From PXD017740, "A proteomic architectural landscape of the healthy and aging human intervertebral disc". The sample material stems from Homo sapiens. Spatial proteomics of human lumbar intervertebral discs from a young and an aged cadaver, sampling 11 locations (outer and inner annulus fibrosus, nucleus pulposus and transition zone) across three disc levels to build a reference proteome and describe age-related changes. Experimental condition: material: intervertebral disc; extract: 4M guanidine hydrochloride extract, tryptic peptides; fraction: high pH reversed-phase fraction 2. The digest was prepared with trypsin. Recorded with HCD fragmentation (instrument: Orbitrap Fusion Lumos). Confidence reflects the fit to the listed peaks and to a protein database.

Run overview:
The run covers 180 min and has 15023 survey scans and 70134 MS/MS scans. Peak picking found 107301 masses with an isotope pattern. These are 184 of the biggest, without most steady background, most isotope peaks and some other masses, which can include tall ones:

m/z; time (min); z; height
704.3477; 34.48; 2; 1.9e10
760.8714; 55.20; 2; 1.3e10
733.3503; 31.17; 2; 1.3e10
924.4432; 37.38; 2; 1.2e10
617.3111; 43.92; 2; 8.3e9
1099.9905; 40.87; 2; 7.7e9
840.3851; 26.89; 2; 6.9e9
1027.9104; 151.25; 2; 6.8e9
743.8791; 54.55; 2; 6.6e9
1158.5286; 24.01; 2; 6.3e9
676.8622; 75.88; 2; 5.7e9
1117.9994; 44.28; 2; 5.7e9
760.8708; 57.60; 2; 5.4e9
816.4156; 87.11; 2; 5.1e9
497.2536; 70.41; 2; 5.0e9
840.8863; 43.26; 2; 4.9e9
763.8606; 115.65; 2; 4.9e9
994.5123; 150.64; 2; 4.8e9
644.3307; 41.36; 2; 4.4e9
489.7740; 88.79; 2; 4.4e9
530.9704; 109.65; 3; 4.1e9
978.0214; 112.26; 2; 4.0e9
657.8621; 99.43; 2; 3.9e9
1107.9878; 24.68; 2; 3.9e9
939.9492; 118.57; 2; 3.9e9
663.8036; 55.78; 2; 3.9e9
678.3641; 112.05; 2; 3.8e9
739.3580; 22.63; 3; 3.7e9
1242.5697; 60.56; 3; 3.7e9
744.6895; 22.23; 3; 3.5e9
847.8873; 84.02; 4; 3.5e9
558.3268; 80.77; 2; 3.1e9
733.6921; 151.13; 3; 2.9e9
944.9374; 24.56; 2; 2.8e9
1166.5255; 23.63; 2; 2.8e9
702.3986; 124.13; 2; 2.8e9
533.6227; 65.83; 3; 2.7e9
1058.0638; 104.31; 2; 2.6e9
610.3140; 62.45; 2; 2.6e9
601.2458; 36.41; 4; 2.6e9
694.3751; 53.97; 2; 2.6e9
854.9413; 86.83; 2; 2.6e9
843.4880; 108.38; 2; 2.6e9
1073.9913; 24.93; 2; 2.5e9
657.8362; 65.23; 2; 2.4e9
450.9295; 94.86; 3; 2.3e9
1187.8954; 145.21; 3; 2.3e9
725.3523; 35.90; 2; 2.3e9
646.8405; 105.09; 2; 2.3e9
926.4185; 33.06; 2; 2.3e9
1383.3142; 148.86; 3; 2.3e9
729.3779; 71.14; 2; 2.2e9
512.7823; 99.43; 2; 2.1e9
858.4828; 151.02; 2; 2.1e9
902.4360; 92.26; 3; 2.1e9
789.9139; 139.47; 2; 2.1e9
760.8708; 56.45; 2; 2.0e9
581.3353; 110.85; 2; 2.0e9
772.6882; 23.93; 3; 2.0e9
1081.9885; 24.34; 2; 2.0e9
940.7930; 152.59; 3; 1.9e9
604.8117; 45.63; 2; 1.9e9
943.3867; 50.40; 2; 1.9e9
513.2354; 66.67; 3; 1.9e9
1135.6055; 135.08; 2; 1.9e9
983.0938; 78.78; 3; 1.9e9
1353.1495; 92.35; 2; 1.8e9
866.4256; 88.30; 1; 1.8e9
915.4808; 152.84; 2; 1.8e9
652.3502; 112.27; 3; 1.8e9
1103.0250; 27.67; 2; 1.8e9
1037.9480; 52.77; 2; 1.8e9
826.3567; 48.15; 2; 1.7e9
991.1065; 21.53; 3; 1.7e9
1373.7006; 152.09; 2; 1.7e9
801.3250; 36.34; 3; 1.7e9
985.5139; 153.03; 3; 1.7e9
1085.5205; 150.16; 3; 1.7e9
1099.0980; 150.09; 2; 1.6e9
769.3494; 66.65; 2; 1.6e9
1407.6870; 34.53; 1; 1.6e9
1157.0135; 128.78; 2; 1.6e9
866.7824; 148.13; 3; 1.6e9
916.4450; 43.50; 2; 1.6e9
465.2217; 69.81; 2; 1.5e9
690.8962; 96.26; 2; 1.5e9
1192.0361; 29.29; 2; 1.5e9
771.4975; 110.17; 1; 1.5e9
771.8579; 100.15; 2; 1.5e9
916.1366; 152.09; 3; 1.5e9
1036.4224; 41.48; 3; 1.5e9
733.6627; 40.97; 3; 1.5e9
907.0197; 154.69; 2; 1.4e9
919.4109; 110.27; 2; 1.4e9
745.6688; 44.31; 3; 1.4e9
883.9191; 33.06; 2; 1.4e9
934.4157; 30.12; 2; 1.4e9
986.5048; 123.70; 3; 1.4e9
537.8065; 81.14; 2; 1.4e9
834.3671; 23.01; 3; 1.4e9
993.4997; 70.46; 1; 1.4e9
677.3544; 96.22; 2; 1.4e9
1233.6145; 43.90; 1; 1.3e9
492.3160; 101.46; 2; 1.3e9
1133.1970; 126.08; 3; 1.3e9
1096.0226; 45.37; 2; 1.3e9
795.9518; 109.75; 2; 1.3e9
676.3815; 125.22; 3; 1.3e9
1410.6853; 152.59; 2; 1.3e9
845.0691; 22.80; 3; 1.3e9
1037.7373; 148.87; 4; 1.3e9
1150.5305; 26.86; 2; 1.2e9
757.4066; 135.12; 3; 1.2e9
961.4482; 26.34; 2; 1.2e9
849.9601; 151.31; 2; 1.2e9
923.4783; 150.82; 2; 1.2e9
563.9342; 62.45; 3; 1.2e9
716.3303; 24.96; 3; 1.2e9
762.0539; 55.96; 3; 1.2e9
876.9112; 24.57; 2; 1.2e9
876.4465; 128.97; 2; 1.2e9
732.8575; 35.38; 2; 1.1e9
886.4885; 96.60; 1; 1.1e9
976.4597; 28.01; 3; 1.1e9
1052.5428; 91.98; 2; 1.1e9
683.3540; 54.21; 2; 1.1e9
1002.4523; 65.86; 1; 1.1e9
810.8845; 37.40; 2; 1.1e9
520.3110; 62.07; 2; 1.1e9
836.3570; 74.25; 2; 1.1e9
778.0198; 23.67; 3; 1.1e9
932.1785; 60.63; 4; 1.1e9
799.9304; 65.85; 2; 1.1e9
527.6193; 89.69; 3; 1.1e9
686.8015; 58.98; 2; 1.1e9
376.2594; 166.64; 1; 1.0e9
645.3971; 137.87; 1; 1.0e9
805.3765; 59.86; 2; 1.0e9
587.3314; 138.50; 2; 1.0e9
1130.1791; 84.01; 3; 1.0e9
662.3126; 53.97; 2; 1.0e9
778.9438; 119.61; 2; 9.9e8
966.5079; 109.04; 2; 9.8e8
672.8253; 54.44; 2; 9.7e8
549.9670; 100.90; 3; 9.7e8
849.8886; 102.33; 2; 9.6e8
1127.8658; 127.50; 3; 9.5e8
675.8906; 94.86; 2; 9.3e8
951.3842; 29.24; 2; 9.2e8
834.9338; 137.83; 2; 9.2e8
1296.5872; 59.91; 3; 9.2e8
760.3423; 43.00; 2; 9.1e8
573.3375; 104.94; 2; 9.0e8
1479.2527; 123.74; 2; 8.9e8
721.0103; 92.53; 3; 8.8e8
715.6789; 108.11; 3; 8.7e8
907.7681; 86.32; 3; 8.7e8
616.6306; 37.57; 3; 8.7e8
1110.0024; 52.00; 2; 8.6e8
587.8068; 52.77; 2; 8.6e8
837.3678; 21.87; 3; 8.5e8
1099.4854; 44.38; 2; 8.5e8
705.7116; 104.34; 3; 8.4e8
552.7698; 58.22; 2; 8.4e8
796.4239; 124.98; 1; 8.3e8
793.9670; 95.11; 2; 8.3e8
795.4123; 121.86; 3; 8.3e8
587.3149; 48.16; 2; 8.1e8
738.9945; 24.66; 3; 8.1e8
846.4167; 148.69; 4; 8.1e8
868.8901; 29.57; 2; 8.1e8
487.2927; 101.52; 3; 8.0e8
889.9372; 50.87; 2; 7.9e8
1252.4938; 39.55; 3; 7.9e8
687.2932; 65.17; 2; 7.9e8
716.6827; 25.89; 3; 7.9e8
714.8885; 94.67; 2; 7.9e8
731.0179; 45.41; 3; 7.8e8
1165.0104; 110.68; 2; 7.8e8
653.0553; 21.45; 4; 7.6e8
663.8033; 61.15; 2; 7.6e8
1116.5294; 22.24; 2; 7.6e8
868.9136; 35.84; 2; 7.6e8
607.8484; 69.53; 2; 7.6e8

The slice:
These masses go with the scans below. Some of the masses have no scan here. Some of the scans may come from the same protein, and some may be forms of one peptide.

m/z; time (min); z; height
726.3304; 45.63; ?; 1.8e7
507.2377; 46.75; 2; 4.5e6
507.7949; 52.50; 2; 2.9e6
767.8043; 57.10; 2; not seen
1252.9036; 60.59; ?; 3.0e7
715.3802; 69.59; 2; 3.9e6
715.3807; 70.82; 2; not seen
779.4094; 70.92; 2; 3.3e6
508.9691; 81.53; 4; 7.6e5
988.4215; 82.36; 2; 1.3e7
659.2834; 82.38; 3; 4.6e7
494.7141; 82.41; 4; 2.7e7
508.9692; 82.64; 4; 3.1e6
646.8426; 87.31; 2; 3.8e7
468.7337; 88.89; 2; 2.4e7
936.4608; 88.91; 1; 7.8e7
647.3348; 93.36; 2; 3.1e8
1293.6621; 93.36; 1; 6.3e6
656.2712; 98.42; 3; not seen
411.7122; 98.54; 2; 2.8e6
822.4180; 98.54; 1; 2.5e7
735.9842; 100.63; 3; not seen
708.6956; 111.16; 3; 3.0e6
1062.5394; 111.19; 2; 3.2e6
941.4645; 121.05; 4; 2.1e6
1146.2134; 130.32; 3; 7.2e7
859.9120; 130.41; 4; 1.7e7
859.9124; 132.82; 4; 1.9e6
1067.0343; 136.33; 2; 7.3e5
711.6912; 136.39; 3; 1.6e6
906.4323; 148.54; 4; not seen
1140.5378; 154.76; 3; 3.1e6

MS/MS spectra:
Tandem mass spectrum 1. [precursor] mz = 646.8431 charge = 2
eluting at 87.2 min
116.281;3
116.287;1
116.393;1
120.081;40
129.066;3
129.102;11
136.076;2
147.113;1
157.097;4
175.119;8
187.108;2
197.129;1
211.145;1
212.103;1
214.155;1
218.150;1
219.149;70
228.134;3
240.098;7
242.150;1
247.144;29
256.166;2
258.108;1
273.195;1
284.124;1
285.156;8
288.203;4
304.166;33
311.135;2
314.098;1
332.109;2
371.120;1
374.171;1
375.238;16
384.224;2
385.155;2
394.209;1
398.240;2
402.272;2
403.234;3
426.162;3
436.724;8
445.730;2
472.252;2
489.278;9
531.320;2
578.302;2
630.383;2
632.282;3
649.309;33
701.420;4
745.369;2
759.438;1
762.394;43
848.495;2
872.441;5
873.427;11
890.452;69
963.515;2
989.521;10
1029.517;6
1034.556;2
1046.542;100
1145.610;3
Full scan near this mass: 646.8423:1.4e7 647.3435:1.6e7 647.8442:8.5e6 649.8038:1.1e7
Explained peaks: immonium F = 120.08; internal VG-CO = 129.10; internal VG = 157.10; y1 = 175.12; internal QL-CO = 214.16; a2 = 219.15; internal VQ = 228.13; internal QL = 242.15; b2 = 247.14; internal VGV = 256.17; internal GVQ = 285.16; y2 = 288.20; b3 = 304.17; y3 = 375.24; internal VGVQ = 384.22; internal GVQL = 398.24; b4 = 403.23; y7-H2O^2+ = 436.72; y7^2+ = 445.73; y4-NH3 = 472.25; y4 = 489.28; y5-NH3 = 632.28; y5 = 649.31; y6-NH3 = 745.37; y6 = 762.39; y7-H2O = 872.44; y7-NH3 = 873.43; y7 = 890.45; y8 = 989.52; y9-NH3 = 1029.52; y9 = 1046.54; y10 = 1145.61
Sequence: FVGVQLC[Carbamidomethyl]NSLR
Reliability: 99%
Protein: Target of Nesh-SH3 (ABI3BP, Q7Z7G0)

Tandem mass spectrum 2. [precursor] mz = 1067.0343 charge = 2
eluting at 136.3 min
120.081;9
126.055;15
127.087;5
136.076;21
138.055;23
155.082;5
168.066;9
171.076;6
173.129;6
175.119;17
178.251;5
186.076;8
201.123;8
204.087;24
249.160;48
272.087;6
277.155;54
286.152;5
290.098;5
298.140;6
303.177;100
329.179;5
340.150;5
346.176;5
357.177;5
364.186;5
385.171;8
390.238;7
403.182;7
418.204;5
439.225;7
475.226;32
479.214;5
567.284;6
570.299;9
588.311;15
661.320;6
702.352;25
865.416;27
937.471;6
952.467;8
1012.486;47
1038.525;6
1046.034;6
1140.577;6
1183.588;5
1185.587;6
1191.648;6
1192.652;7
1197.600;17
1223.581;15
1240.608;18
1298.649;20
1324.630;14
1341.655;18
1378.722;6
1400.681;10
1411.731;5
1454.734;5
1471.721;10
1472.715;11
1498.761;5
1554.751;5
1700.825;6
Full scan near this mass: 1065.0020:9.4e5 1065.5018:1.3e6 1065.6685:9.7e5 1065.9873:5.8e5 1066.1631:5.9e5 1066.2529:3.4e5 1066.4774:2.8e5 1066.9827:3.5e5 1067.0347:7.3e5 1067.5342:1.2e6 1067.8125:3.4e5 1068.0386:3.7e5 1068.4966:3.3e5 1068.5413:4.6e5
Explained peaks: immonium F = 120.08; immonium Y = 136.08; internal LS-CO = 173.13; y1 = 175.12; internal LS = 201.12; a2 = 249.16; internal SDS-H2O = 272.09; b2 = 277.16; y2-NH3 = 286.15; internal SDS = 290.10; y2 = 303.18; internal YLS-H2O = 346.18; internal YLS = 364.19; b3 = 390.24; internal LSDS = 403.18; y3 = 418.20; y4 = 475.23; internal YLSD = 479.21; y5-H2O = 570.30; y5 = 588.31; b6-H2O = 661.32; y6 = 702.35; y7 = 865.42; y8 = 1012.49; y9 = 1183.59; y10-NH3 = 1223.58; y10 = 1240.61; y11-NH3 = 1324.63; y11 = 1341.66; y12 = 1454.73
Sequence: IYLSDSLTGK[Carbamyl]FYNIGDQR
Reliability: 90%
Protein: Target of Nesh-SH3 (ABI3BP, Q7Z7G0)

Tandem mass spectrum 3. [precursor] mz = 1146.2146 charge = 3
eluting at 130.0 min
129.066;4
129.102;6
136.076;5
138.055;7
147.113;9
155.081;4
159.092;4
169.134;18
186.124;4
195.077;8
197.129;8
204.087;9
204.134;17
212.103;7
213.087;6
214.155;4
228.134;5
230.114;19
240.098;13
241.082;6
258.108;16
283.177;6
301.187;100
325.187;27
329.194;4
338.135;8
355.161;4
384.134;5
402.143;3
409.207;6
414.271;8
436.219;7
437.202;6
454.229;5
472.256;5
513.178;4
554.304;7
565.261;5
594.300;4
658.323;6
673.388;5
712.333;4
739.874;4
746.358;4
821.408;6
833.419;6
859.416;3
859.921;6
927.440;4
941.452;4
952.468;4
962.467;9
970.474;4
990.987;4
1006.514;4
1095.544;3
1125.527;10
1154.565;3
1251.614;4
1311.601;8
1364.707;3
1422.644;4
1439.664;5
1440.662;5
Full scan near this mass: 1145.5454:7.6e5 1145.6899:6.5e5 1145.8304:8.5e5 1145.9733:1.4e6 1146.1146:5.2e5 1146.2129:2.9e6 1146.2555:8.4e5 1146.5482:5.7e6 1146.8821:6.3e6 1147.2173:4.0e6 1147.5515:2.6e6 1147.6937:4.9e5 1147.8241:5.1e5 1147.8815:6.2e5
Explained peaks: y1-H2O = 129.10; immonium Y = 136.08; y1 = 147.11; internal PG = 155.08; immonium W = 159.09; internal PV-CO = 169.13; y2-H2O = 186.12; internal PV = 197.13; y2 = 204.13; internal VQ = 228.13; a2 = 230.11; b2-H2O = 240.10; b2-NH3 = 241.08; b2 = 258.11; y3-H2O = 283.18; y3 = 301.19; internal PVQ = 325.19; b3-NH3 = 338.14; b3 = 355.16; y4 = 414.27; b4-H2O = 436.22; b4-NH3 = 437.20; b4 = 454.23; internal PVQF = 472.26; b5-NH3 = 565.26; internal PVQFGE = 658.32; y7 = 673.39; b6-NH3 = 712.33; y8 = 833.42; b16-H2O^2+ = 859.42; b16-H2O^2+ 13C = 859.92; y9 = 962.47; y10 = 1125.53; y11 = 1311.60; y12-NH3 = 1422.64; y12 = 1439.66; y12 13C = 1440.66
Sequence: QEPVQFGEIGGHTQINYVQWYEC[Carbamidomethyl]GTTIPGK
Reliability: 90%
Protein: Target of Nesh-SH3 (ABI3BP, Q7Z7G0)

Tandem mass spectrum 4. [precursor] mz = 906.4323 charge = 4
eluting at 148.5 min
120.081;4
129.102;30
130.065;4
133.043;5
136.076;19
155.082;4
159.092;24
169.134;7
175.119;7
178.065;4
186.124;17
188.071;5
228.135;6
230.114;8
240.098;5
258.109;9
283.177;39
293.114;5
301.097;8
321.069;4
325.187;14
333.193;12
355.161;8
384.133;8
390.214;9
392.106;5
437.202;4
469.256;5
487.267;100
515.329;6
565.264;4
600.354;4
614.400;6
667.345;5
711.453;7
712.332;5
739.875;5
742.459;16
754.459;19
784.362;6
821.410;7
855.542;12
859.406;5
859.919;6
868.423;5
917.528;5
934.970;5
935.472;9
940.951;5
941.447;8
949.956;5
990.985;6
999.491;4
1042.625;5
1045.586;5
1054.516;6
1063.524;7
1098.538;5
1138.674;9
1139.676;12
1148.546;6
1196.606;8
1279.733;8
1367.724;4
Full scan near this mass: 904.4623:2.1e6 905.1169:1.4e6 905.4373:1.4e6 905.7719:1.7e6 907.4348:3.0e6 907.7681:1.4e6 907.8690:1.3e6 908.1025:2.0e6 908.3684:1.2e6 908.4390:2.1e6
Relative to scan 3, the neutral mass is about 186.08 Da heavier. Recurring here: that scan's b2 and b3. Shifted by that mass: that scan's y1 to 333.19 (y2 here), y2 to 390.21 (y3 here), y3 to 487.27 (y4 here), y4 to 600.35 (y5 here), y9 to 1148.55 (y10 here).
Explained peaks: immonium F = 120.08; immonium C(cam) = 133.04; immonium Y = 136.08; internal PG = 155.08; immonium W = 159.09; internal GK = 186.12; internal VQ = 228.14; a2 = 230.11; b2-H2O = 240.10; b2 = 258.11; internal PGK = 283.18; internal YE = 293.11; internal PVQ = 325.19; y2 = 333.19; b3 = 355.16; y3 = 390.21; b4-NH3 = 437.20; y4-H2O = 469.26; y4 = 487.27; b5-NH3 = 565.26; y5 = 600.35; b6-NH3 = 712.33; b16-NH3^2+ = 859.92; b16^2+ = 868.42; b17-H2O^2+ = 940.95; b17-NH3^2+ = 941.45; b17^2+ = 949.96; b18-NH3^2+ = 990.99; b18^2+ = 999.49; b19-H2O^2+ = 1054.52; b19^2+ = 1063.52; y10 = 1148.55
Sequence: QEPVQFGEIGGHTQINYVQWYEC[Carbamidomethyl]GTTIPGKW
Reliability: 90%
Protein: Target of Nesh-SH3 (ABI3BP, Q7Z7G0)

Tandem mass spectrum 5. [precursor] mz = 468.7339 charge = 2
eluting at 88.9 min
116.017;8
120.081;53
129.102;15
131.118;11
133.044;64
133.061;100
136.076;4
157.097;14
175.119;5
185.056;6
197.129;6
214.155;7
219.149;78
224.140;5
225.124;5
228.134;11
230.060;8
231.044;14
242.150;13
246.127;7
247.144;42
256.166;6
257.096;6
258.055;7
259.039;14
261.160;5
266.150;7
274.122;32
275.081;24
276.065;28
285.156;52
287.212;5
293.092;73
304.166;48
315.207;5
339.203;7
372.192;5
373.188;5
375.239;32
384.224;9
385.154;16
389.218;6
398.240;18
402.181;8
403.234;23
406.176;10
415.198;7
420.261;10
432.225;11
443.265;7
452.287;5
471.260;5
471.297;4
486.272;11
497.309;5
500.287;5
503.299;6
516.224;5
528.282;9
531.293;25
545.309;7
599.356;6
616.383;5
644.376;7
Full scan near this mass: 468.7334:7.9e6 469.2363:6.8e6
Relative to scan 1, the neutral mass is about 356.22 Da lighter. Shared peaks include that scan's b2, b3 and b4. Shifted by that mass: scan 1's y4 to 133.06 (y1 here), y5 to 293.09 (y2 here), y6 to 406.18 (y3 here).
Explained peaks: immonium F = 120.08; internal VG-CO = 129.10; immonium C(cam) = 133.04; y1 = 133.06; internal VG = 157.10; internal QL-CO = 214.16; a2 = 219.15; internal VQ = 228.13; internal QL = 242.15; internal LC[Carbamidomethyl]-CO = 246.13; b2 = 247.14; internal VGV = 256.17; internal LC[Carbamidomethyl] = 274.12; y2-H2O = 275.08; y2-NH3 = 276.07; internal GVQ = 285.16; y2 = 293.09; b3 = 304.17; a4 = 375.24; internal VGVQ = 384.22; internal GVQL = 398.24; internal QLC[Carbamidomethyl] = 402.18; b4 = 403.23; y3 = 406.18; a5 = 503.30; y4-H2O = 516.22; b5 = 531.29; a6 = 616.38; b6 = 644.38
Sequence: FVGVQLC[Carbamidomethyl]N
Reliability: 99%
Protein: Target of Nesh-SH3 (ABI3BP, Q7Z7G0)

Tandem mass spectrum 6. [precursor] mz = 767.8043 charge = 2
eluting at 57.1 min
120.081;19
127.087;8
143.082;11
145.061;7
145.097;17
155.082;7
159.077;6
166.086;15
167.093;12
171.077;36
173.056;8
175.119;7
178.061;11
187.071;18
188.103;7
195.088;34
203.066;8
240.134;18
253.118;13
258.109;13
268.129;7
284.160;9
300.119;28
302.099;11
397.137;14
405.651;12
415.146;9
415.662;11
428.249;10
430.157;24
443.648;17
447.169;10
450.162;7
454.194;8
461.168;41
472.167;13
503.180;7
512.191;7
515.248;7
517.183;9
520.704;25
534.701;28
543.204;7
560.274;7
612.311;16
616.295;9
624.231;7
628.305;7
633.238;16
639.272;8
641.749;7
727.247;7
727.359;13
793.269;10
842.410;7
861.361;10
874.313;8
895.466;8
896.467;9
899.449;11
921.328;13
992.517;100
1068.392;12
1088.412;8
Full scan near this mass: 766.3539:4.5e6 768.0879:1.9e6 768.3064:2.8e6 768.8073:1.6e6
Explained peaks: immonium F = 120.08; y1 = 166.09; a2 = 167.09; b2 = 195.09; y2 = 253.12; internal GED = 302.10; b7^2+ = 397.14; b8^2+ = 461.17; b9^2+ = 534.70; b6 = 633.24; b11^2+ = 641.75; b7 = 793.27; b8 = 921.33; b9 = 1068.39
Sequence: GHGEDHC[Carbamidomethyl]QFVDSF
Reliability: 99%
Protein: Target of Nesh-SH3 (ABI3BP, Q7Z7G0)

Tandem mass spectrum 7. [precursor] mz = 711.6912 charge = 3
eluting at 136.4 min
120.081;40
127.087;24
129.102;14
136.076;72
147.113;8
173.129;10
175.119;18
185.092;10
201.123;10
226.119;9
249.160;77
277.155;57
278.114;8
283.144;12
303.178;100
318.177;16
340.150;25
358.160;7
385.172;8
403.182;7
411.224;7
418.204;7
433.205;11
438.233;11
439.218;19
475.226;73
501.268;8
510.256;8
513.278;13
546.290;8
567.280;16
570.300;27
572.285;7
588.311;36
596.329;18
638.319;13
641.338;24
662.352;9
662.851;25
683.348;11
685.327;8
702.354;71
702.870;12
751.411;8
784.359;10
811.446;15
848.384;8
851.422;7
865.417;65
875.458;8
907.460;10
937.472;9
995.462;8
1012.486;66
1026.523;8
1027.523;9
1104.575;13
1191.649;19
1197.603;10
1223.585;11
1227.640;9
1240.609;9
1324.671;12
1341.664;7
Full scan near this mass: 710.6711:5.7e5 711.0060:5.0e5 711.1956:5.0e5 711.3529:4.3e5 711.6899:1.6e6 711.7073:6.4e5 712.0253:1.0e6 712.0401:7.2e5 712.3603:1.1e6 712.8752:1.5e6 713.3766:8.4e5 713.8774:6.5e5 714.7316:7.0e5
Same neutral mass as scan 2, at another charge and at about the same time. Shared peaks include that scan's y3, y4, y5, y6, y7, y8, y10 and y11.
Explained peaks: immonium F = 120.08; immonium Y = 136.08; internal LS-CO = 173.13; y1 = 175.12; internal LS = 201.12; a2 = 249.16; b2 = 277.16; internal YN = 278.11; y2 = 303.18; internal LSDS = 403.18; y3 = 418.20; y4 = 475.23; y5-H2O = 570.30; y5 = 588.31; y6-NH3 = 685.33; y6 = 702.35; y7-NH3 = 848.38; y7 = 865.42; b8-H2O = 875.46; y8-NH3 = 995.46; y8 = 1012.49; y10-NH3 = 1223.59; y10 = 1240.61; y11 = 1341.66
Sequence: IYLSDSLTGK[Carbamyl]FYNIGDQR
Reliability: 90%
Protein: Target of Nesh-SH3 (ABI3BP, Q7Z7G0)

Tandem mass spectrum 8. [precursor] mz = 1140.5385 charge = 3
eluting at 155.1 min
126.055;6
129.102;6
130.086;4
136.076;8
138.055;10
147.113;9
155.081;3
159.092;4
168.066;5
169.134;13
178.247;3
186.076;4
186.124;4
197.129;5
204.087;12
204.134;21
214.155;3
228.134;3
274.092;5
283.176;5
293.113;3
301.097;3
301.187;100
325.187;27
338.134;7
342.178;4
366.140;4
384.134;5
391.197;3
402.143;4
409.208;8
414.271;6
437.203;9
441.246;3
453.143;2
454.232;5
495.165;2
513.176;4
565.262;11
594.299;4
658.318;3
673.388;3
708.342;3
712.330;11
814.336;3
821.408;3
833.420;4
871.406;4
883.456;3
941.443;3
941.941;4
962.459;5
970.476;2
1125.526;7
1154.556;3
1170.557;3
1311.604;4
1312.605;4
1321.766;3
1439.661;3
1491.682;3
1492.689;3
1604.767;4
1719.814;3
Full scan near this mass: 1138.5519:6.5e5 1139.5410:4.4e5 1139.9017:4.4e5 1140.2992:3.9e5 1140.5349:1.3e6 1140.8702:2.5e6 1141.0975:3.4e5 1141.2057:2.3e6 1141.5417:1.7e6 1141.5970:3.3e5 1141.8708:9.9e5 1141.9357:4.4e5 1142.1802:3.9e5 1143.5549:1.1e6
Against scan 3, the neutral mass is about 17.03 Da lighter. The peaks in common include that scan's y2, y3, y4, y7, y8, y9, y11 and y12. Moved by the same mass: scan 3's b3 to 338.13, b4 to 437.20.
Explained peaks: y1-H2O = 129.10; y1-NH3 = 130.09; immonium Y = 136.08; y1 = 147.11; internal PG = 155.08; immonium W = 159.09; internal PV-CO = 169.13; y2-H2O = 186.12; internal PV = 197.13; y2 = 204.13; internal VQ = 228.13; y3-H2O = 283.18; internal YE = 293.11; y3 = 301.19; internal PVQ = 325.19; b3 = 338.13; internal INY = 391.20; a4 = 409.21; y4 = 414.27; b4 = 437.20; internal YEC[Carbamidomethyl] = 453.14; internal EPVQ = 454.23; b5 = 565.26; internal PVQFGE = 658.32; y7 = 673.39; b6 = 712.33; y8 = 833.42; b17^2+ = 941.44; b17^2+ 13C = 941.94; y9 = 962.46; b11 = 1125.53; y11 = 1311.60; y11 13C = 1312.61; y12 = 1439.66; b14 = 1491.68; b14 13C = 1492.69; b15 = 1604.77
Sequence: [Gln->pyro-Glu]-QEPVQFGEIGGHTQINYVQWYEC[Carbamidomethyl]GTTIPGK
Reliability: 99%
Protein: Target of Nesh-SH3 (ABI3BP, Q7Z7G0)

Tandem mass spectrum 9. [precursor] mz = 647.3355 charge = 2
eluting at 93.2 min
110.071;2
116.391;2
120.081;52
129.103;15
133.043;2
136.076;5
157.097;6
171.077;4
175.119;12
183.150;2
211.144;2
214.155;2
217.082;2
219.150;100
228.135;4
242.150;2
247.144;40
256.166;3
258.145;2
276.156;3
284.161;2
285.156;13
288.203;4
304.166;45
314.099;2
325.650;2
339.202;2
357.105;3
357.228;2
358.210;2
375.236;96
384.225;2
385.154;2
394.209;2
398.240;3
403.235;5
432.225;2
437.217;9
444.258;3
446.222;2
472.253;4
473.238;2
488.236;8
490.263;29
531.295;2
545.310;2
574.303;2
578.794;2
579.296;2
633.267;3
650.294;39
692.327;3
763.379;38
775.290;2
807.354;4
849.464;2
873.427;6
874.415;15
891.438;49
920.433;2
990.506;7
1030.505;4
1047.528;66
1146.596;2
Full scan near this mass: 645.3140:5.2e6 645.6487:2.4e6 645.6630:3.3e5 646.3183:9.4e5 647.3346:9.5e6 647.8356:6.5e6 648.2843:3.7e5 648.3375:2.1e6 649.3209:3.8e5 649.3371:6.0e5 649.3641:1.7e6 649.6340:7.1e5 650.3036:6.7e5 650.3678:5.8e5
Compared with scan 1, this peptide measures about 0.98 Da heavier. The peaks in common include scan 1's b2, b3, b4, y1, y2 and y3. Shifted by that mass, divided by the ion's charge: scan 1's y4 to 490.26, y5 to 650.29, y6 to 763.38, y7 to 891.44, y7^2+ to 446.22.
Explained peaks: immonium F = 120.08; internal VG-CO = 129.10; immonium C(cam) = 133.04; internal VG = 157.10; y1 = 175.12; internal QL-CO = 214.16; a2 = 219.15; internal VQ = 228.14; internal QL = 242.15; b2 = 247.14; internal VGV = 256.17; internal GVQ = 285.16; y2 = 288.20; b3 = 304.17; y5^2+ = 325.65; y3-H2O = 357.23; y3-NH3 = 358.21; y3 = 375.24; internal VGVQ = 384.23; internal GVQL = 398.24; b4 = 403.24; y7-H2O^2+ = 437.22; y7^2+ = 446.22; y4-H2O = 472.25; y4-NH3 = 473.24; y4 = 490.26; b5 = 531.30; y5-NH3 = 633.27; y5 = 650.29; y6 = 763.38; y7-H2O = 873.43; y7-NH3 = 874.42; y7 = 891.44; y8 = 990.51; y9-NH3 = 1030.51; y9 = 1047.53; y10 = 1146.60
Sequence: FVGVQLC[Carbamidomethyl]N[Deamidated]SLR
Reliability: 99%
Protein: Target of Nesh-SH3 (ABI3BP, Q7Z7G0)

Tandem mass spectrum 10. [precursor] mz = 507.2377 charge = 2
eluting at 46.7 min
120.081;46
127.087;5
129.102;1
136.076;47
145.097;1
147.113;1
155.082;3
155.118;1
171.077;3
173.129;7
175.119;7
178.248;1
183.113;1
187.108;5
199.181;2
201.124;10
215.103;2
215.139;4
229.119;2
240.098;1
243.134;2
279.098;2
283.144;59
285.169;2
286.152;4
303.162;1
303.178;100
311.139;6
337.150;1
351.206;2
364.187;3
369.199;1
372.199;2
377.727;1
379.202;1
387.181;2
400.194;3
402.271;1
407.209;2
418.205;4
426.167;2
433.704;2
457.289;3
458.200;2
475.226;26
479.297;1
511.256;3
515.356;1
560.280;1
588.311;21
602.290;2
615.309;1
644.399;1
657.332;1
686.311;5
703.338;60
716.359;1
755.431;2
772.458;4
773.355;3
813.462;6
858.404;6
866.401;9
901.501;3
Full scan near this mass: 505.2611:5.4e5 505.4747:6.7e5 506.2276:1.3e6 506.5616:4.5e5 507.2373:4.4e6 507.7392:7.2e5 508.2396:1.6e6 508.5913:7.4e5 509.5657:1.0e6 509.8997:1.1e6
Relative to scan 7, this peptide measures about 1119.59 Da lighter. Shared peaks include that scan's y1, y2, y3, y4 and y5.
Explained peaks: immonium F = 120.08; immonium Y = 136.08; y1 = 175.12; internal N[Deamidated]I-CO = 201.12; internal N[Deamidated]I = 229.12; internal YN[Deamidated] = 279.10; a2 = 283.14; y2-H2O = 285.17; y2-NH3 = 286.15; y2 = 303.18; b2 = 311.14; y3-H2O = 400.19; y3 = 418.21; b3 = 426.17; y7^2+ = 433.70; y4-NH3 = 458.20; y4 = 475.23; y5 = 588.31; y6-NH3 = 686.31; y6 = 703.34; y7 = 866.40
Sequence: FYN[Deamidated]IGDQR
Reliability: 99%
Protein: Target of Nesh-SH3 (ABI3BP, Q7Z7G0)

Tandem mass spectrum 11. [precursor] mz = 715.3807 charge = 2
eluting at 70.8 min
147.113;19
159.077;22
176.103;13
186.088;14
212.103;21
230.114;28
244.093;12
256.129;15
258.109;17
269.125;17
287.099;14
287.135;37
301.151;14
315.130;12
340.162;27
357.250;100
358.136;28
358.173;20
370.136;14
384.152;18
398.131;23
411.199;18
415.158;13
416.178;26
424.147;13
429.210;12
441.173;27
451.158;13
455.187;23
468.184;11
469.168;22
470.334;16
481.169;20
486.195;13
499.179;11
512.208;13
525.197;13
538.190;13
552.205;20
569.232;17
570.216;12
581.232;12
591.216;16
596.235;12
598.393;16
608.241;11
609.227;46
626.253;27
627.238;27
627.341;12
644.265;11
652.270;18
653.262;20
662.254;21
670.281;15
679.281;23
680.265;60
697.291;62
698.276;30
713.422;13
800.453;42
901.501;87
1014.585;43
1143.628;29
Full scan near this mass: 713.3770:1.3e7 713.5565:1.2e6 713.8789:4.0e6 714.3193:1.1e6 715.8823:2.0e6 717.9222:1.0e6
Explained peaks: y1 = 147.11; b2 = 159.08; b3-H2O = 269.13; b3 = 287.14; internal GQQ[Deamidated] = 315.13; y3 = 357.25; b4 = 416.18; y4 = 470.33; y5 = 598.39; y11-H2O^2+ = 627.34; y6 = 713.42; y7 = 800.45; y8 = 901.50; y9 = 1014.59; y10 = 1143.63
Sequence: TGQQ[Deamidated]LTSDQLPIK
Reliability: 99%
Protein: Target of Nesh-SH3 (ABI3BP, Q7Z7G0)

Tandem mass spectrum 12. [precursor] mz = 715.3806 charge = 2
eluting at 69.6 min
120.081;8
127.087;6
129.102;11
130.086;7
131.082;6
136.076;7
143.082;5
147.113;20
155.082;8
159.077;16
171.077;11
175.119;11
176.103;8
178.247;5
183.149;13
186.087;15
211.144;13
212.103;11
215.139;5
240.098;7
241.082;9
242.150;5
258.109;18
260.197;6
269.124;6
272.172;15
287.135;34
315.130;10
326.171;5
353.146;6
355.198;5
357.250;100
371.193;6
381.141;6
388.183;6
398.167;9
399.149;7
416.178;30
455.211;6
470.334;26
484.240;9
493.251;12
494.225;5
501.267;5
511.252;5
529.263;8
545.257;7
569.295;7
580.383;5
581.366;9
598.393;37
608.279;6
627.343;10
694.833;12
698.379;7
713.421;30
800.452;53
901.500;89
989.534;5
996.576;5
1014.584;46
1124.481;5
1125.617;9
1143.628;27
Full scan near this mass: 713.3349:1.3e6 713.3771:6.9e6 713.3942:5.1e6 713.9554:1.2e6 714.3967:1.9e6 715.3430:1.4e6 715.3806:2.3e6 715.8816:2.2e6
The same precursor as scan 11. The peaks in common include scan 11's y3, y4, y5, y6, y7, y8, y9 and y10.
Explained peaks: y1-H2O = 129.10; y1-NH3 = 130.09; a2 = 131.08; y1 = 147.11; b2 = 159.08; internal LP-CO = 183.15; internal GQ = 186.09; internal LP = 211.14; internal LT = 215.14; internal QL = 242.15; internal QQ[Deamidated] = 258.11; y2 = 260.20; b3-H2O = 269.12; b3 = 287.14; internal GQQ[Deamidated] = 315.13; y3 = 357.25; internal QQ[Deamidated]L = 371.19; a4 = 388.18; b4-H2O = 398.17; b4-NH3 = 399.15; b4 = 416.18; y4 = 470.33; a5 = 501.27; b5-H2O = 511.25; b5 = 529.26; y5-NH3 = 581.37; y5 = 598.39; y11-H2O^2+ = 627.34; y6 = 713.42; y7 = 800.45; y8 = 901.50; y9-H2O = 996.58; y9 = 1014.58; y10-H2O = 1125.62; y10 = 1143.63
Sequence: TGQQ[Deamidated]LTSDQLPIK
Reliability: 99%
Protein: Target of Nesh-SH3 (ABI3BP, Q7Z7G0)

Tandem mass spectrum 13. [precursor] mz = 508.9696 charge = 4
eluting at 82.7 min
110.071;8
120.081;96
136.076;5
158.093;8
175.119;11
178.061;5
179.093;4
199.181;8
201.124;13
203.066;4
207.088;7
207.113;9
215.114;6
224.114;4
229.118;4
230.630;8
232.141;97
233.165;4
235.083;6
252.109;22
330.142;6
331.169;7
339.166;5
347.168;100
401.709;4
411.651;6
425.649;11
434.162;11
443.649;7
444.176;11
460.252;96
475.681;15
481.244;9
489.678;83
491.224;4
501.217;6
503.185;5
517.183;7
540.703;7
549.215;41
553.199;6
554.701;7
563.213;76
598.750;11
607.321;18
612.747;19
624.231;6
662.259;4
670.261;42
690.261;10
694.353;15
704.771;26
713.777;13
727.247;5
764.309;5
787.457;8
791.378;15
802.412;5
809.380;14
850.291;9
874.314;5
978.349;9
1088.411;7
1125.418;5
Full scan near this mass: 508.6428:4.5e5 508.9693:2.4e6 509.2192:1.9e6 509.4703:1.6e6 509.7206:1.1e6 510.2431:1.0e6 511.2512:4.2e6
Explained peaks: immonium H = 110.07; immonium F = 120.08; y1-NH3 = 158.09; y1 = 175.12; internal LD-CO = 201.12; internal DS = 203.07; y2-NH3 = 215.11; a2 = 224.11; internal LD = 229.12; y4^2+ = 230.63; y2 = 232.14; b2 = 252.11; y3-NH3 = 330.14; y6-NH3^2+ = 339.17; y3 = 347.17; b7^2+ = 425.65; y4 = 460.25; b8^2+ = 489.68; b5 = 553.20; b9-NH3^2+ = 554.70; b9^2+ = 563.21; y5 = 607.32; b10^2+ = 612.75; b11^2+ = 670.26; b6 = 690.26; y6 = 694.35; b12-H2O^2+ = 704.77; b12^2+ = 713.78; y7 = 809.38; b7 = 850.29; b8 = 978.35; b9 = 1125.42
Sequence: [Carbamidomethyl]-GHGEDHC[Carbamidomethyl]QFVDSFLDGR
Reliability: 35%
Not ruled out: GH[Carbamidomethyl]GEDHC[Carbamidomethyl]QFVDSFLDGR (prob. 35%); another sequence or form (prob. 30%)
The site of the modification is ambiguous.
Protein: Target of Nesh-SH3 (ABI3BP, Q7Z7G0), if the peptide is right

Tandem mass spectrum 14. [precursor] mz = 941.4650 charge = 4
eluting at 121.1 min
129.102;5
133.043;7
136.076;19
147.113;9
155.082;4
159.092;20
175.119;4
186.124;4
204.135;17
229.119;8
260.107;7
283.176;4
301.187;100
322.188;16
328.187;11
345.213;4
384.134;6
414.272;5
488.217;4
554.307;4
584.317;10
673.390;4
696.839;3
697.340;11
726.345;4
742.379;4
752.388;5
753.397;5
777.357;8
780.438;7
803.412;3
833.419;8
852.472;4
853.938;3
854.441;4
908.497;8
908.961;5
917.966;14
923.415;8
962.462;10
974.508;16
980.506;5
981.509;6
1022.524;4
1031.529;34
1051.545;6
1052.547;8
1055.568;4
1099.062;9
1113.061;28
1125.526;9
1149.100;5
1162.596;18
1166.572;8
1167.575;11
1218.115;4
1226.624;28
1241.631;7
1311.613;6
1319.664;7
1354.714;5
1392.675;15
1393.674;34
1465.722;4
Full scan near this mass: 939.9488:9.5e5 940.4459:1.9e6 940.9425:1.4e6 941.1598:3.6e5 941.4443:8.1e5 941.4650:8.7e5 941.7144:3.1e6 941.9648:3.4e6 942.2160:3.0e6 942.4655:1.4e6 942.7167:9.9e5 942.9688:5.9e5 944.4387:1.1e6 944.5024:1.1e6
Relative to scan 3, the neutral mass is about 326.21 Da heavier. Recurring here: that scan's y2, y3, y4, y7, y8, y9, y10 and y11. Moved by the same mass: that scan's b2 to 584.32 (b5 here), b4 to 780.44 (b7 here).
Explained peaks: y1-H2O = 129.10; immonium C(cam) = 133.04; immonium Y = 136.08; y1 = 147.11; internal PG = 155.08; immonium W = 159.09; y2-H2O = 186.12; y2 = 204.14; y3-H2O = 283.18; y3 = 301.19; y4 = 414.27; b5 = 584.32; y7 = 673.39; b20^3+ = 742.38; b7 = 780.44; b15^2+ = 803.41; y8 = 833.42; b16^2+ = 853.94; b16^2+ 13C = 854.44; b8 = 908.50; b17-H2O^2+ = 908.96; b17^2+ = 917.97; y9 = 962.46; b18^2+ = 974.51; b19-H2O^2+ = 1022.52; b19^2+ = 1031.53; b9 = 1055.57; b20^2+ = 1113.06; y10 = 1125.53; b21^2+ = 1162.60; b22-NH3^2+ = 1218.12; b22^2+ = 1226.62; b11 = 1241.63; y11 = 1311.61; b23^2+ = 1319.66; b12 = 1354.71; b24-NH3^2+ = 1392.68; b25^2+ = 1465.72
Sequence: AVRQEPVQFGEIGGHTQINYVQWYEC[Carbamidomethyl]GTTIPGK
Reliability: 99%
Protein: Target of Nesh-SH3 (ABI3BP, Q7Z7G0)
Probably co-isolated: IDVC[Carbamidomethyl]PENAEVTLTDFR, 2+, precursor 939.95. Ions: y1 = 175.12; b2 = 229.12; y2 = 322.19; b3 = 328.19; b4 = 488.22; y8 = 980.51; y9 = 1051.55

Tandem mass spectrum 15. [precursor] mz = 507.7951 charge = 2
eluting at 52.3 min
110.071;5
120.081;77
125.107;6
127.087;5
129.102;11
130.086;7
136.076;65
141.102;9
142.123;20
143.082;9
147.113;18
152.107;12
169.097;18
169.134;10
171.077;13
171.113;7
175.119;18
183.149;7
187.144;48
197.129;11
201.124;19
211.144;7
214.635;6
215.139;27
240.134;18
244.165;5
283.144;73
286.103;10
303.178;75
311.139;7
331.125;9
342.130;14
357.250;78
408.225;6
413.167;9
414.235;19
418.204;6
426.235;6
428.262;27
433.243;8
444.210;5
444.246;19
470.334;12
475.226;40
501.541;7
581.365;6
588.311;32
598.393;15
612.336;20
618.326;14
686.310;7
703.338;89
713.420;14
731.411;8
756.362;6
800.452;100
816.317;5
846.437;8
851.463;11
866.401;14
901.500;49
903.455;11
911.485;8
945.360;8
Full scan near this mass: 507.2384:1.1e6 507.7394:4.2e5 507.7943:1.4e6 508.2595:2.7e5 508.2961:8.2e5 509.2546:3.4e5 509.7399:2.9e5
Compared with scan 12, the neutral mass is about 415.17 Da lighter. Recurring here: that scan's y1, y3, y4, y5, y6, y7 and y8.
Explained peaks: y1-H2O = 129.10; y1-NH3 = 130.09; y1 = 147.11; a2 = 187.14; b2-H2O = 197.13; b2 = 215.14; internal SDQ = 331.13; y3 = 357.25; internal SDQL = 444.21; y4 = 470.33; y5-NH3 = 581.37; y5 = 598.39; y6 = 713.42; y7 = 800.45; y8 = 901.50
Sequence: LTSDQLPIK
Reliability: 99%
Protein: Target of Nesh-SH3 (ABI3BP, Q7Z7G0)

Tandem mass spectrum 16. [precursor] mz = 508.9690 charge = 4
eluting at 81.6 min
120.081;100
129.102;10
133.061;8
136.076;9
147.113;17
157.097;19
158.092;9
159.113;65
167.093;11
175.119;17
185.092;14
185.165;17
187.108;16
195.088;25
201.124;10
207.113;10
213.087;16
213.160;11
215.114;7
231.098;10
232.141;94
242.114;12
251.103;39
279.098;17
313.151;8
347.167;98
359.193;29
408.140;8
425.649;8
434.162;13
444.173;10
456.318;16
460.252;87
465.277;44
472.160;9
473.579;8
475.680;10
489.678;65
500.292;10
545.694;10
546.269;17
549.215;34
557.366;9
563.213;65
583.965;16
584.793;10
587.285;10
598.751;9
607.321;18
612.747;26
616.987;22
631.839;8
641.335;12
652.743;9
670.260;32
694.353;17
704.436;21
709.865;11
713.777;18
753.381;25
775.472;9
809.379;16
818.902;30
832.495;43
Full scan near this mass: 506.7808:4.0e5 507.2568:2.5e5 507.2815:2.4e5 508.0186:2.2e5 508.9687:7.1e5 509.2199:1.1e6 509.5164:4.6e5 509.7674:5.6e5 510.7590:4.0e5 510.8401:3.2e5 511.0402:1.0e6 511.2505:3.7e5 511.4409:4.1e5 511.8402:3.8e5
Explained peaks: immonium F = 120.08; y1-NH3 = 158.09; a2 = 167.09; y1 = 175.12; b2 = 195.09; y2-NH3 = 215.11; y2 = 232.14; y3 = 347.17; b7^2+ = 425.65; y4 = 460.25; b8^2+ = 489.68; b9^2+ = 563.21; y5 = 607.32; b10^2+ = 612.75; b11^2+ = 670.26; y6 = 694.35; b12^2+ = 713.78; y7 = 809.38
Sequence: GHGEDH[Carbamidomethyl]C[Carbamidomethyl]QFVDSFLDGR
Reliability: 55%
Not ruled out: GHGE[Carbamidomethyl]DHC[Carbamidomethyl]QFVDSFLDGR (prob. 5%); [Carbamidomethyl]-GHGEDHC[Carbamidomethyl]QFVDSFLDGR (prob. 5%); another sequence or form (prob. 35%)
The site of the modification is ambiguous.
Protein: Target of Nesh-SH3 (ABI3BP, Q7Z7G0), if the peptide is right

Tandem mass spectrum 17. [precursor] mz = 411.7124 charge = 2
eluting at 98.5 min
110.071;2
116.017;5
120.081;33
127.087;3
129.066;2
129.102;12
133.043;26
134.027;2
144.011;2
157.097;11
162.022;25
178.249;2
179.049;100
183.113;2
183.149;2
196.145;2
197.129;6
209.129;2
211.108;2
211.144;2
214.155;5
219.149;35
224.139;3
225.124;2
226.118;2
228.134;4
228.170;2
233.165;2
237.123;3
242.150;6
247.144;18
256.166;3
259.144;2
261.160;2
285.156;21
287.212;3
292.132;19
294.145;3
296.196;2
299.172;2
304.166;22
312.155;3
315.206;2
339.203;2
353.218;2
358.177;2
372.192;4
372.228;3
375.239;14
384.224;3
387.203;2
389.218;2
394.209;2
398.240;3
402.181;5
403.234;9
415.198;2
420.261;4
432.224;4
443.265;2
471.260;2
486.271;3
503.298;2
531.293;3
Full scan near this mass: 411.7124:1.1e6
Compared with scan 5, the neutral mass is about 114.04 Da lighter. Recurring here: scan 5's b2, b3, b4 and b5. Moved by the same mass: that scan's y2 to 179.05 (y1 here), y3 to 292.13 (y2 here).
Explained peaks: immonium F = 120.08; internal VG-CO = 129.10; immonium C(cam) = 133.04; internal VG = 157.10; y1 = 179.05; internal QL-CO = 214.16; a2 = 219.15; internal VQ = 228.13; internal QL = 242.15; b2 = 247.14; internal VGV = 256.17; internal GVQ = 285.16; y2 = 292.13; b3 = 304.17; a4 = 375.24; internal VGVQ = 384.22; internal GVQL = 398.24; y3-H2O = 402.18; b4 = 403.23; a5 = 503.30; b5 = 531.29
Sequence: FVGVQLC[Carbamidomethyl]
Reliability: 90%
Protein: Target of Nesh-SH3 (ABI3BP, Q7Z7G0)

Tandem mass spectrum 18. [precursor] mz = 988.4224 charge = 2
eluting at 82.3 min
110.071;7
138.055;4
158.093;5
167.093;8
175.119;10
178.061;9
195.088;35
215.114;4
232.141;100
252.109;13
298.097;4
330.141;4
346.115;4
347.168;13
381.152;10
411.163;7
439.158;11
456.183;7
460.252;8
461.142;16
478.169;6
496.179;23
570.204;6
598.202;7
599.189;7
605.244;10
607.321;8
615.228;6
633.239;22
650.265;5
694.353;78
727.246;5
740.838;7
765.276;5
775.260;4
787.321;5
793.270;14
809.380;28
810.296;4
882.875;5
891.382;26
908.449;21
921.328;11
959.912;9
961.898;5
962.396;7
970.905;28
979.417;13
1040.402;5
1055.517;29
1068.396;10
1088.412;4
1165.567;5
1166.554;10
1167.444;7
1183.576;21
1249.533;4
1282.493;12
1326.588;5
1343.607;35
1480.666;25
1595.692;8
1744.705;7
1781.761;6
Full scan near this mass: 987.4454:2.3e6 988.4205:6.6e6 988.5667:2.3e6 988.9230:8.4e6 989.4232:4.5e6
Compared with scan 6, this peptide measures about 441.24 Da heavier. The peaks in common include that scan's b2, b6, b7, b8 and b9. Moved by the same mass: that scan's y1 to 607.32 (y5 here), y2 to 694.35 (y6 here).
Explained peaks: immonium H = 110.07; y1-NH3 = 158.09; a2 = 167.09; y1 = 175.12; b2 = 195.09; y2-NH3 = 215.11; y2 = 232.14; b3 = 252.11; internal HC[Carbamidomethyl] = 298.10; y3-NH3 = 330.14; y3 = 347.17; b4 = 381.15; internal HGED = 439.16; y4 = 460.25; b5-H2O = 478.17; b5 = 496.18; a6 = 605.24; y5 = 607.32; b6-H2O = 615.23; b6 = 633.24; y6 = 694.35; y12^2+ = 740.84; a7 = 765.28; b7-H2O = 775.26; b7 = 793.27; y7 = 809.38; y15-NH3^2+ = 882.88; y15^2+ = 891.38; y8 = 908.45; b8 = 921.33; y16^2+ = 959.91; precursor-H2O^2+ = 979.42; a9 = 1040.40; y9 = 1055.52; b9 = 1068.40; y10-H2O = 1165.57; y10-NH3 = 1166.55; y10 = 1183.58; b11 = 1282.49; y11-NH3 = 1326.59; y11 = 1343.61; y12 = 1480.67; y13 = 1595.69; b15 = 1744.71; y15 = 1781.76
Sequence: GHGEDHC[Carbamidomethyl]QFVDSFLDGR
Reliability: 99%
Protein: Target of Nesh-SH3 (ABI3BP, Q7Z7G0)

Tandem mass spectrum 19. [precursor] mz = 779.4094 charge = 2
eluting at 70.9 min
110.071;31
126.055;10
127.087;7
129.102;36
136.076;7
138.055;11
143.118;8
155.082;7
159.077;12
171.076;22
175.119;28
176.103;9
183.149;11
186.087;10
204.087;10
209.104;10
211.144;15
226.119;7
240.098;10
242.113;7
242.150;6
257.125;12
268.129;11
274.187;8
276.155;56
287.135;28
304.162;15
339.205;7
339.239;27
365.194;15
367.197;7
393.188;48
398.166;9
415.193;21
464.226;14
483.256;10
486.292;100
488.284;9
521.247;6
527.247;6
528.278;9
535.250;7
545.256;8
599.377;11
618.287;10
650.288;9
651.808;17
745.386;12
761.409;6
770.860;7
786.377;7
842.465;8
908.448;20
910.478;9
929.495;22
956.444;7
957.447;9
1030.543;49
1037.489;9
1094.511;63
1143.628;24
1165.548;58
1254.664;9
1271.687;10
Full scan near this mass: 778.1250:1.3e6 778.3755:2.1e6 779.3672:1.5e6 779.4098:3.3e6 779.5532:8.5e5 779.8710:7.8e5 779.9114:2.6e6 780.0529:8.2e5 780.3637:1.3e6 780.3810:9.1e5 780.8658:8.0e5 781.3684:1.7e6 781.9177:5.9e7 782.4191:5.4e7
Against scan 11, this peptide measures about 128.06 Da heavier. The peaks in common include scan 11's b2 and b3. Moved by the same mass: scan 11's y10 to 1271.69 (y11 here).
Explained peaks: b2 = 159.08; y2 = 276.16; b3 = 287.14; internal QLP = 339.21; internal PIK = 339.24; b4-NH3 = 398.17; b4 = 415.19; y4 = 486.29; b5 = 528.28; y5 = 599.38; y7 = 842.47; y8 = 929.50; y9 = 1030.54; y10 = 1143.63; y11-NH3 = 1254.66; y11 = 1271.69
Sequence: TGQQLTSDQLPIKE
Reliability: 99%
Protein: Target of Nesh-SH3 (ABI3BP, Q7Z7G0)

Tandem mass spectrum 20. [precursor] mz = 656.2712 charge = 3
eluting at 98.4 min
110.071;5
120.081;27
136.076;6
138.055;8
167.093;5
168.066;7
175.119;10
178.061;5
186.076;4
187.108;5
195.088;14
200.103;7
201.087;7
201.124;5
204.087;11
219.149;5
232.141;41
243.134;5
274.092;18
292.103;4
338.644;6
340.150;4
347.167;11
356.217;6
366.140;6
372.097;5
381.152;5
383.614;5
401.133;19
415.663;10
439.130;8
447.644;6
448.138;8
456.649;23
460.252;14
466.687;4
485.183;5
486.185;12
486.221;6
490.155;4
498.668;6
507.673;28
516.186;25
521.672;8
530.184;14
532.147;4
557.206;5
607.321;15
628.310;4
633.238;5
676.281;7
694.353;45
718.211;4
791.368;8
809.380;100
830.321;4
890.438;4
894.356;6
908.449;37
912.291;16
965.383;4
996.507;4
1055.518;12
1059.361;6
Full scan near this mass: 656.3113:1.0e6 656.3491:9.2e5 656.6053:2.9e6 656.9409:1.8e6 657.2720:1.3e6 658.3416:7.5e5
Compared with scan 18, this peptide measures about 9.04 Da lighter. Recurring here: scan 18's y2, y3, y4, y5, y6, y7, y8 and y9. Moved by the same mass: that scan's b8 to 912.29, b9 to 1059.36.
Explained peaks: immonium H = 110.07; immonium F = 120.08; a2 = 167.09; y1 = 175.12; b2 = 195.09; y2 = 232.14; y3 = 347.17; b4 = 381.15; b7-H2O^2+ = 383.61; b8-H2O^2+ = 447.64; b8-NH3^2+ = 448.14; b8^2+ = 456.65; y4 = 460.25; b9-NH3^2+ = 521.67; b9^2+ = 530.18; internal DHC[Trioxidation]Q = 532.15; y5 = 607.32; b6 = 633.24; y6 = 694.35; y7-H2O = 791.37; y7 = 809.38; y8-H2O = 890.44; y8 = 908.45; b8 = 912.29; y9 = 1055.52; b9 = 1059.36
Sequence: GHGEDHC[Trioxidation]QFVDSFLDGR
Reliability: 85%
Not ruled out: another sequence or form (prob. 15%)
Protein: Target of Nesh-SH3 (ABI3BP, Q7Z7G0)

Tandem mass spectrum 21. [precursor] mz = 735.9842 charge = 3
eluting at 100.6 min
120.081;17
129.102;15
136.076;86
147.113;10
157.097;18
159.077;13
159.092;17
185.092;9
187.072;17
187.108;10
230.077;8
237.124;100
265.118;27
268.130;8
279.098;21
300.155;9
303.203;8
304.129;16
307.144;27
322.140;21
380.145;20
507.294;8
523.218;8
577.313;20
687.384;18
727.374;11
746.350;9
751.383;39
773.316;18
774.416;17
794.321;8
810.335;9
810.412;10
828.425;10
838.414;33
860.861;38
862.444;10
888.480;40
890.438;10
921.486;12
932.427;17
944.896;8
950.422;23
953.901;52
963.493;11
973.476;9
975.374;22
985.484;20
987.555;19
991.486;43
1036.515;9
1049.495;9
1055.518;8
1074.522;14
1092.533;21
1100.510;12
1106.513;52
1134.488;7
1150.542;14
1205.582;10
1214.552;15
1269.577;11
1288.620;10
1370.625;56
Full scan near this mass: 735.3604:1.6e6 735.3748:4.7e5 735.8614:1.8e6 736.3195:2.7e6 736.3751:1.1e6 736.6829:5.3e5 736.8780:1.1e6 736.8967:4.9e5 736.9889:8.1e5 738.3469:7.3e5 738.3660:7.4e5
Explained peaks: immonium F = 120.08; y1-H2O = 129.10; immonium Y = 136.08; y1 = 147.11; a2 = 159.08; immonium W = 159.09; b2 = 187.07; b3 = 300.16; y2 = 307.14; internal YSE = 380.15; y4 = 523.22; y6 = 773.32; y13^2+ = 810.34; y14^2+ = 860.86; y15-H2O^2+ = 944.90; y15^2+ = 953.90; y8 = 975.37; b10-NH3 = 1214.55
Sequence: DAIWTERPFN[Deamidated]SDSYSEC[Carbamidomethyl]K
Reliability: 90%
Protein: Target of Nesh-SH3 (ABI3BP, Q7Z7G0)

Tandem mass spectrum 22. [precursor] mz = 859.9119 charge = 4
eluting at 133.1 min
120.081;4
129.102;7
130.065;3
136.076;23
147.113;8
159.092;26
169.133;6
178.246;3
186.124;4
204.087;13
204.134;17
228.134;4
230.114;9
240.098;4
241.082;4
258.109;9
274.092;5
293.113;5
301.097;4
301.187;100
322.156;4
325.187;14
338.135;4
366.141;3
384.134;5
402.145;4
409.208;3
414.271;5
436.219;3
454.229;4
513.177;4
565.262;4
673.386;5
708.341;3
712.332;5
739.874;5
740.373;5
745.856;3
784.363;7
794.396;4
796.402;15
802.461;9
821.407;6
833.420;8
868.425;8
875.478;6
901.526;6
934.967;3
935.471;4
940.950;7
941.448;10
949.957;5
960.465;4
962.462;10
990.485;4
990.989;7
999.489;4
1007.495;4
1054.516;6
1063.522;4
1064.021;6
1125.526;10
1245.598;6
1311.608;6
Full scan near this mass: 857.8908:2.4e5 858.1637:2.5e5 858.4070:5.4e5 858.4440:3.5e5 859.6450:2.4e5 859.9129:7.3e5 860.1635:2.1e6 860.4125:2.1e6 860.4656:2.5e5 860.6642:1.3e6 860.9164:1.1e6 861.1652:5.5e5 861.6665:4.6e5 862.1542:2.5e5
The same neutral mass as scan 3, at another charge, but 3 min later. The peaks in common include that scan's y2, y3, y4, y7, y8, y9, y10 and y11.
Explained peaks: immonium F = 120.08; y1-H2O = 129.10; immonium Y = 136.08; y1 = 147.11; immonium W = 159.09; y2-H2O = 186.12; y2 = 204.13; internal VQ = 228.13; a2 = 230.11; b2-H2O = 240.10; b2-NH3 = 241.08; b2 = 258.11; internal YE = 293.11; y3 = 301.19; internal PVQ = 325.19; b3-NH3 = 338.14; y4 = 414.27; b4-H2O = 436.22; b4 = 454.23; b5-NH3 = 565.26; y7 = 673.39; b6-NH3 = 712.33; b14-H2O^2+ = 745.86; y8 = 833.42; b16^2+ = 868.43; b17-H2O^2+ = 940.95; b17-NH3^2+ = 941.45; b17^2+ = 949.96; y9 = 962.46; b18-H2O^2+ = 990.49; b18-H2O^2+ 13C = 990.99; b18^2+ = 999.49; b19-H2O^2+ = 1054.52; b19^2+ = 1063.52; b19^2+ 13C = 1064.02; y10 = 1125.53; y11 = 1311.61
Sequence: QEPVQFGEIGGHTQINYVQWYEC[Carbamidomethyl]GTTIPGK
Reliability: 90%
Protein: Target of Nesh-SH3 (ABI3BP, Q7Z7G0)

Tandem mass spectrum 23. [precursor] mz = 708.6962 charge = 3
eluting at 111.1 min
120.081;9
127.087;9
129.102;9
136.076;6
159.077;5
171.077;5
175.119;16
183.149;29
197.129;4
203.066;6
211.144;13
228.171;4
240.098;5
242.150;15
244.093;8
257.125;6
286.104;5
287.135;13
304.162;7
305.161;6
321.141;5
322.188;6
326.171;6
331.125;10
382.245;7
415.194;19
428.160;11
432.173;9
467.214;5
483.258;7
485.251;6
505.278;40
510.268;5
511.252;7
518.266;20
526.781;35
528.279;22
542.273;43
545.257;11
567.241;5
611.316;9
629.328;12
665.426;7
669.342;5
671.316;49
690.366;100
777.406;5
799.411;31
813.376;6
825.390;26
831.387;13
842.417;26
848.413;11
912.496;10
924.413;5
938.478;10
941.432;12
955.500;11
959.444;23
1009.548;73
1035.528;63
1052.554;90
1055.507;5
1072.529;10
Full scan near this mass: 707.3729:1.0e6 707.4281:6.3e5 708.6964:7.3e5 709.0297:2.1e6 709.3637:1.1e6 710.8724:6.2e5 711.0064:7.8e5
Compared with scan 19, this peptide measures about 566.26 Da heavier. Recurring here: scan 19's b2, b3, b4 and b5. Shifted by that mass: that scan's y2 to 842.42 (y6 here), y4 to 1052.55 (y8 here).
Explained peaks: immonium F = 120.08; immonium Y = 136.08; b2 = 159.08; y1 = 175.12; internal LP-CO = 183.15; internal SD = 203.07; internal LP = 211.14; internal QL = 242.15; internal DQ = 244.09; internal QQ = 257.13; b3 = 287.14; y2-NH3 = 305.16; y2 = 322.19; internal SDQ = 331.13; internal PIK[Carbamyl] = 382.25; b4 = 415.19; internal TSDQ = 432.17; y3 = 485.25; b5-H2O = 510.27; b5-NH3 = 511.25; y8-NH3^2+ = 518.27; y8^2+ = 526.78; b5 = 528.28; y4 = 542.27; b6-H2O = 611.32; b6 = 629.33; y5 = 671.32; b8-H2O = 813.38; y6-NH3 = 825.39; b8 = 831.39; y6 = 842.42; y7-NH3 = 938.48; b9-H2O = 941.43; y7 = 955.50; b9 = 959.44; y8-NH3 = 1035.53; y8 = 1052.55; b10-NH3 = 1055.51; b10 = 1072.53
Sequence: TGQQLTSDQLPIK[Carbamyl]EGYFR
Reliability: 90%
Protein: Target of Nesh-SH3 (ABI3BP, Q7Z7G0)

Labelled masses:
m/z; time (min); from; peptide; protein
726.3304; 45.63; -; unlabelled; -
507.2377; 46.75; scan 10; FYN[Deamidated]IGDQR; ABI3BP
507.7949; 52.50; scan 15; LTSDQLPIK; ABI3BP
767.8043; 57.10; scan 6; GHGEDHC[Carbamidomethyl]QFVDSF; ABI3BP
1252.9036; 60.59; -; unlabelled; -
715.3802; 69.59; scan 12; TGQQ[Deamidated]LTSDQLPIK; ABI3BP
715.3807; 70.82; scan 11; TGQQ[Deamidated]LTSDQLPIK; ABI3BP
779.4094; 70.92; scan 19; TGQQLTSDQLPIKE; ABI3BP
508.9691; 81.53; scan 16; GHGEDH[Carbamidomethyl]C[Carbamidomethyl]QFVDSFLDGR (uncertain); ABI3BP, if the peptide is right
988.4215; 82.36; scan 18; GHGEDHC[Carbamidomethyl]QFVDSFLDGR; ABI3BP
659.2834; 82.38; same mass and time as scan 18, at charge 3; GHGEDHC[Carbamidomethyl]QFVDSFLDGR; ABI3BP
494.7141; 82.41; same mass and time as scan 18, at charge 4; GHGEDHC[Carbamidomethyl]QFVDSFLDGR; ABI3BP
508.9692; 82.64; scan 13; [Carbamidomethyl]-GHGEDHC[Carbamidomethyl]QFVDSFLDGR (only a guess); ABI3BP, if the peptide is right
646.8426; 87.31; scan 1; FVGVQLC[Carbamidomethyl]NSLR; ABI3BP
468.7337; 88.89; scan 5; FVGVQLC[Carbamidomethyl]N; ABI3BP
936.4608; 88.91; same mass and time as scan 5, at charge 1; FVGVQLC[Carbamidomethyl]N; ABI3BP
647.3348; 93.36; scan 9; FVGVQLC[Carbamidomethyl]N[Deamidated]SLR; ABI3BP
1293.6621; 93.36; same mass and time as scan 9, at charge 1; FVGVQLC[Carbamidomethyl]N[Deamidated]SLR; ABI3BP
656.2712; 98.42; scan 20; GHGEDHC[Trioxidation]QFVDSFLDGR; ABI3BP
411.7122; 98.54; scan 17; FVGVQLC[Carbamidomethyl]; ABI3BP
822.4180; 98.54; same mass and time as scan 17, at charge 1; FVGVQLC[Carbamidomethyl]; ABI3BP
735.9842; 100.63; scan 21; DAIWTERPFN[Deamidated]SDSYSEC[Carbamidomethyl]K; ABI3BP
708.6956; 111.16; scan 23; TGQQLTSDQLPIK[Carbamyl]EGYFR; ABI3BP
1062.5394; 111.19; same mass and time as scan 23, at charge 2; TGQQLTSDQLPIK[Carbamyl]EGYFR; ABI3BP
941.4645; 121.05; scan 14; AVRQEPVQFGEIGGHTQINYVQWYEC[Carbamidomethyl]GTTIPGK; ABI3BP
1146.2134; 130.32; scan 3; QEPVQFGEIGGHTQINYVQWYEC[Carbamidomethyl]GTTIPGK; ABI3BP
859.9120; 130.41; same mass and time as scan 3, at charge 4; QEPVQFGEIGGHTQINYVQWYEC[Carbamidomethyl]GTTIPGK; ABI3BP
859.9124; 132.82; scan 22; QEPVQFGEIGGHTQINYVQWYEC[Carbamidomethyl]GTTIPGK; ABI3BP
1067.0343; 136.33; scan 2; IYLSDSLTGK[Carbamyl]FYNIGDQR; ABI3BP
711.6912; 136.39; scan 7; IYLSDSLTGK[Carbamyl]FYNIGDQR; ABI3BP
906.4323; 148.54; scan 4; QEPVQFGEIGGHTQINYVQWYEC[Carbamidomethyl]GTTIPGKW; ABI3BP
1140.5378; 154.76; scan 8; [Gln->pyro-Glu]-QEPVQFGEIGGHTQINYVQWYEC[Carbamidomethyl]GTTIPGK; ABI3BP

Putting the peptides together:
- Scans 1, 2, 3, 4, 5, 6, 7, 8, 9, 10, 11, 12, 14, 15, 17, 18, 19, 20, 21, 22 and 23: 15 peptides of Target of Nesh-SH3 (ABI3BP, Q7Z7G0). These scans cover residues 939-956, 969-979 and 982-1068 of its 1068 residues. Scans 13 and 16 may belong here too.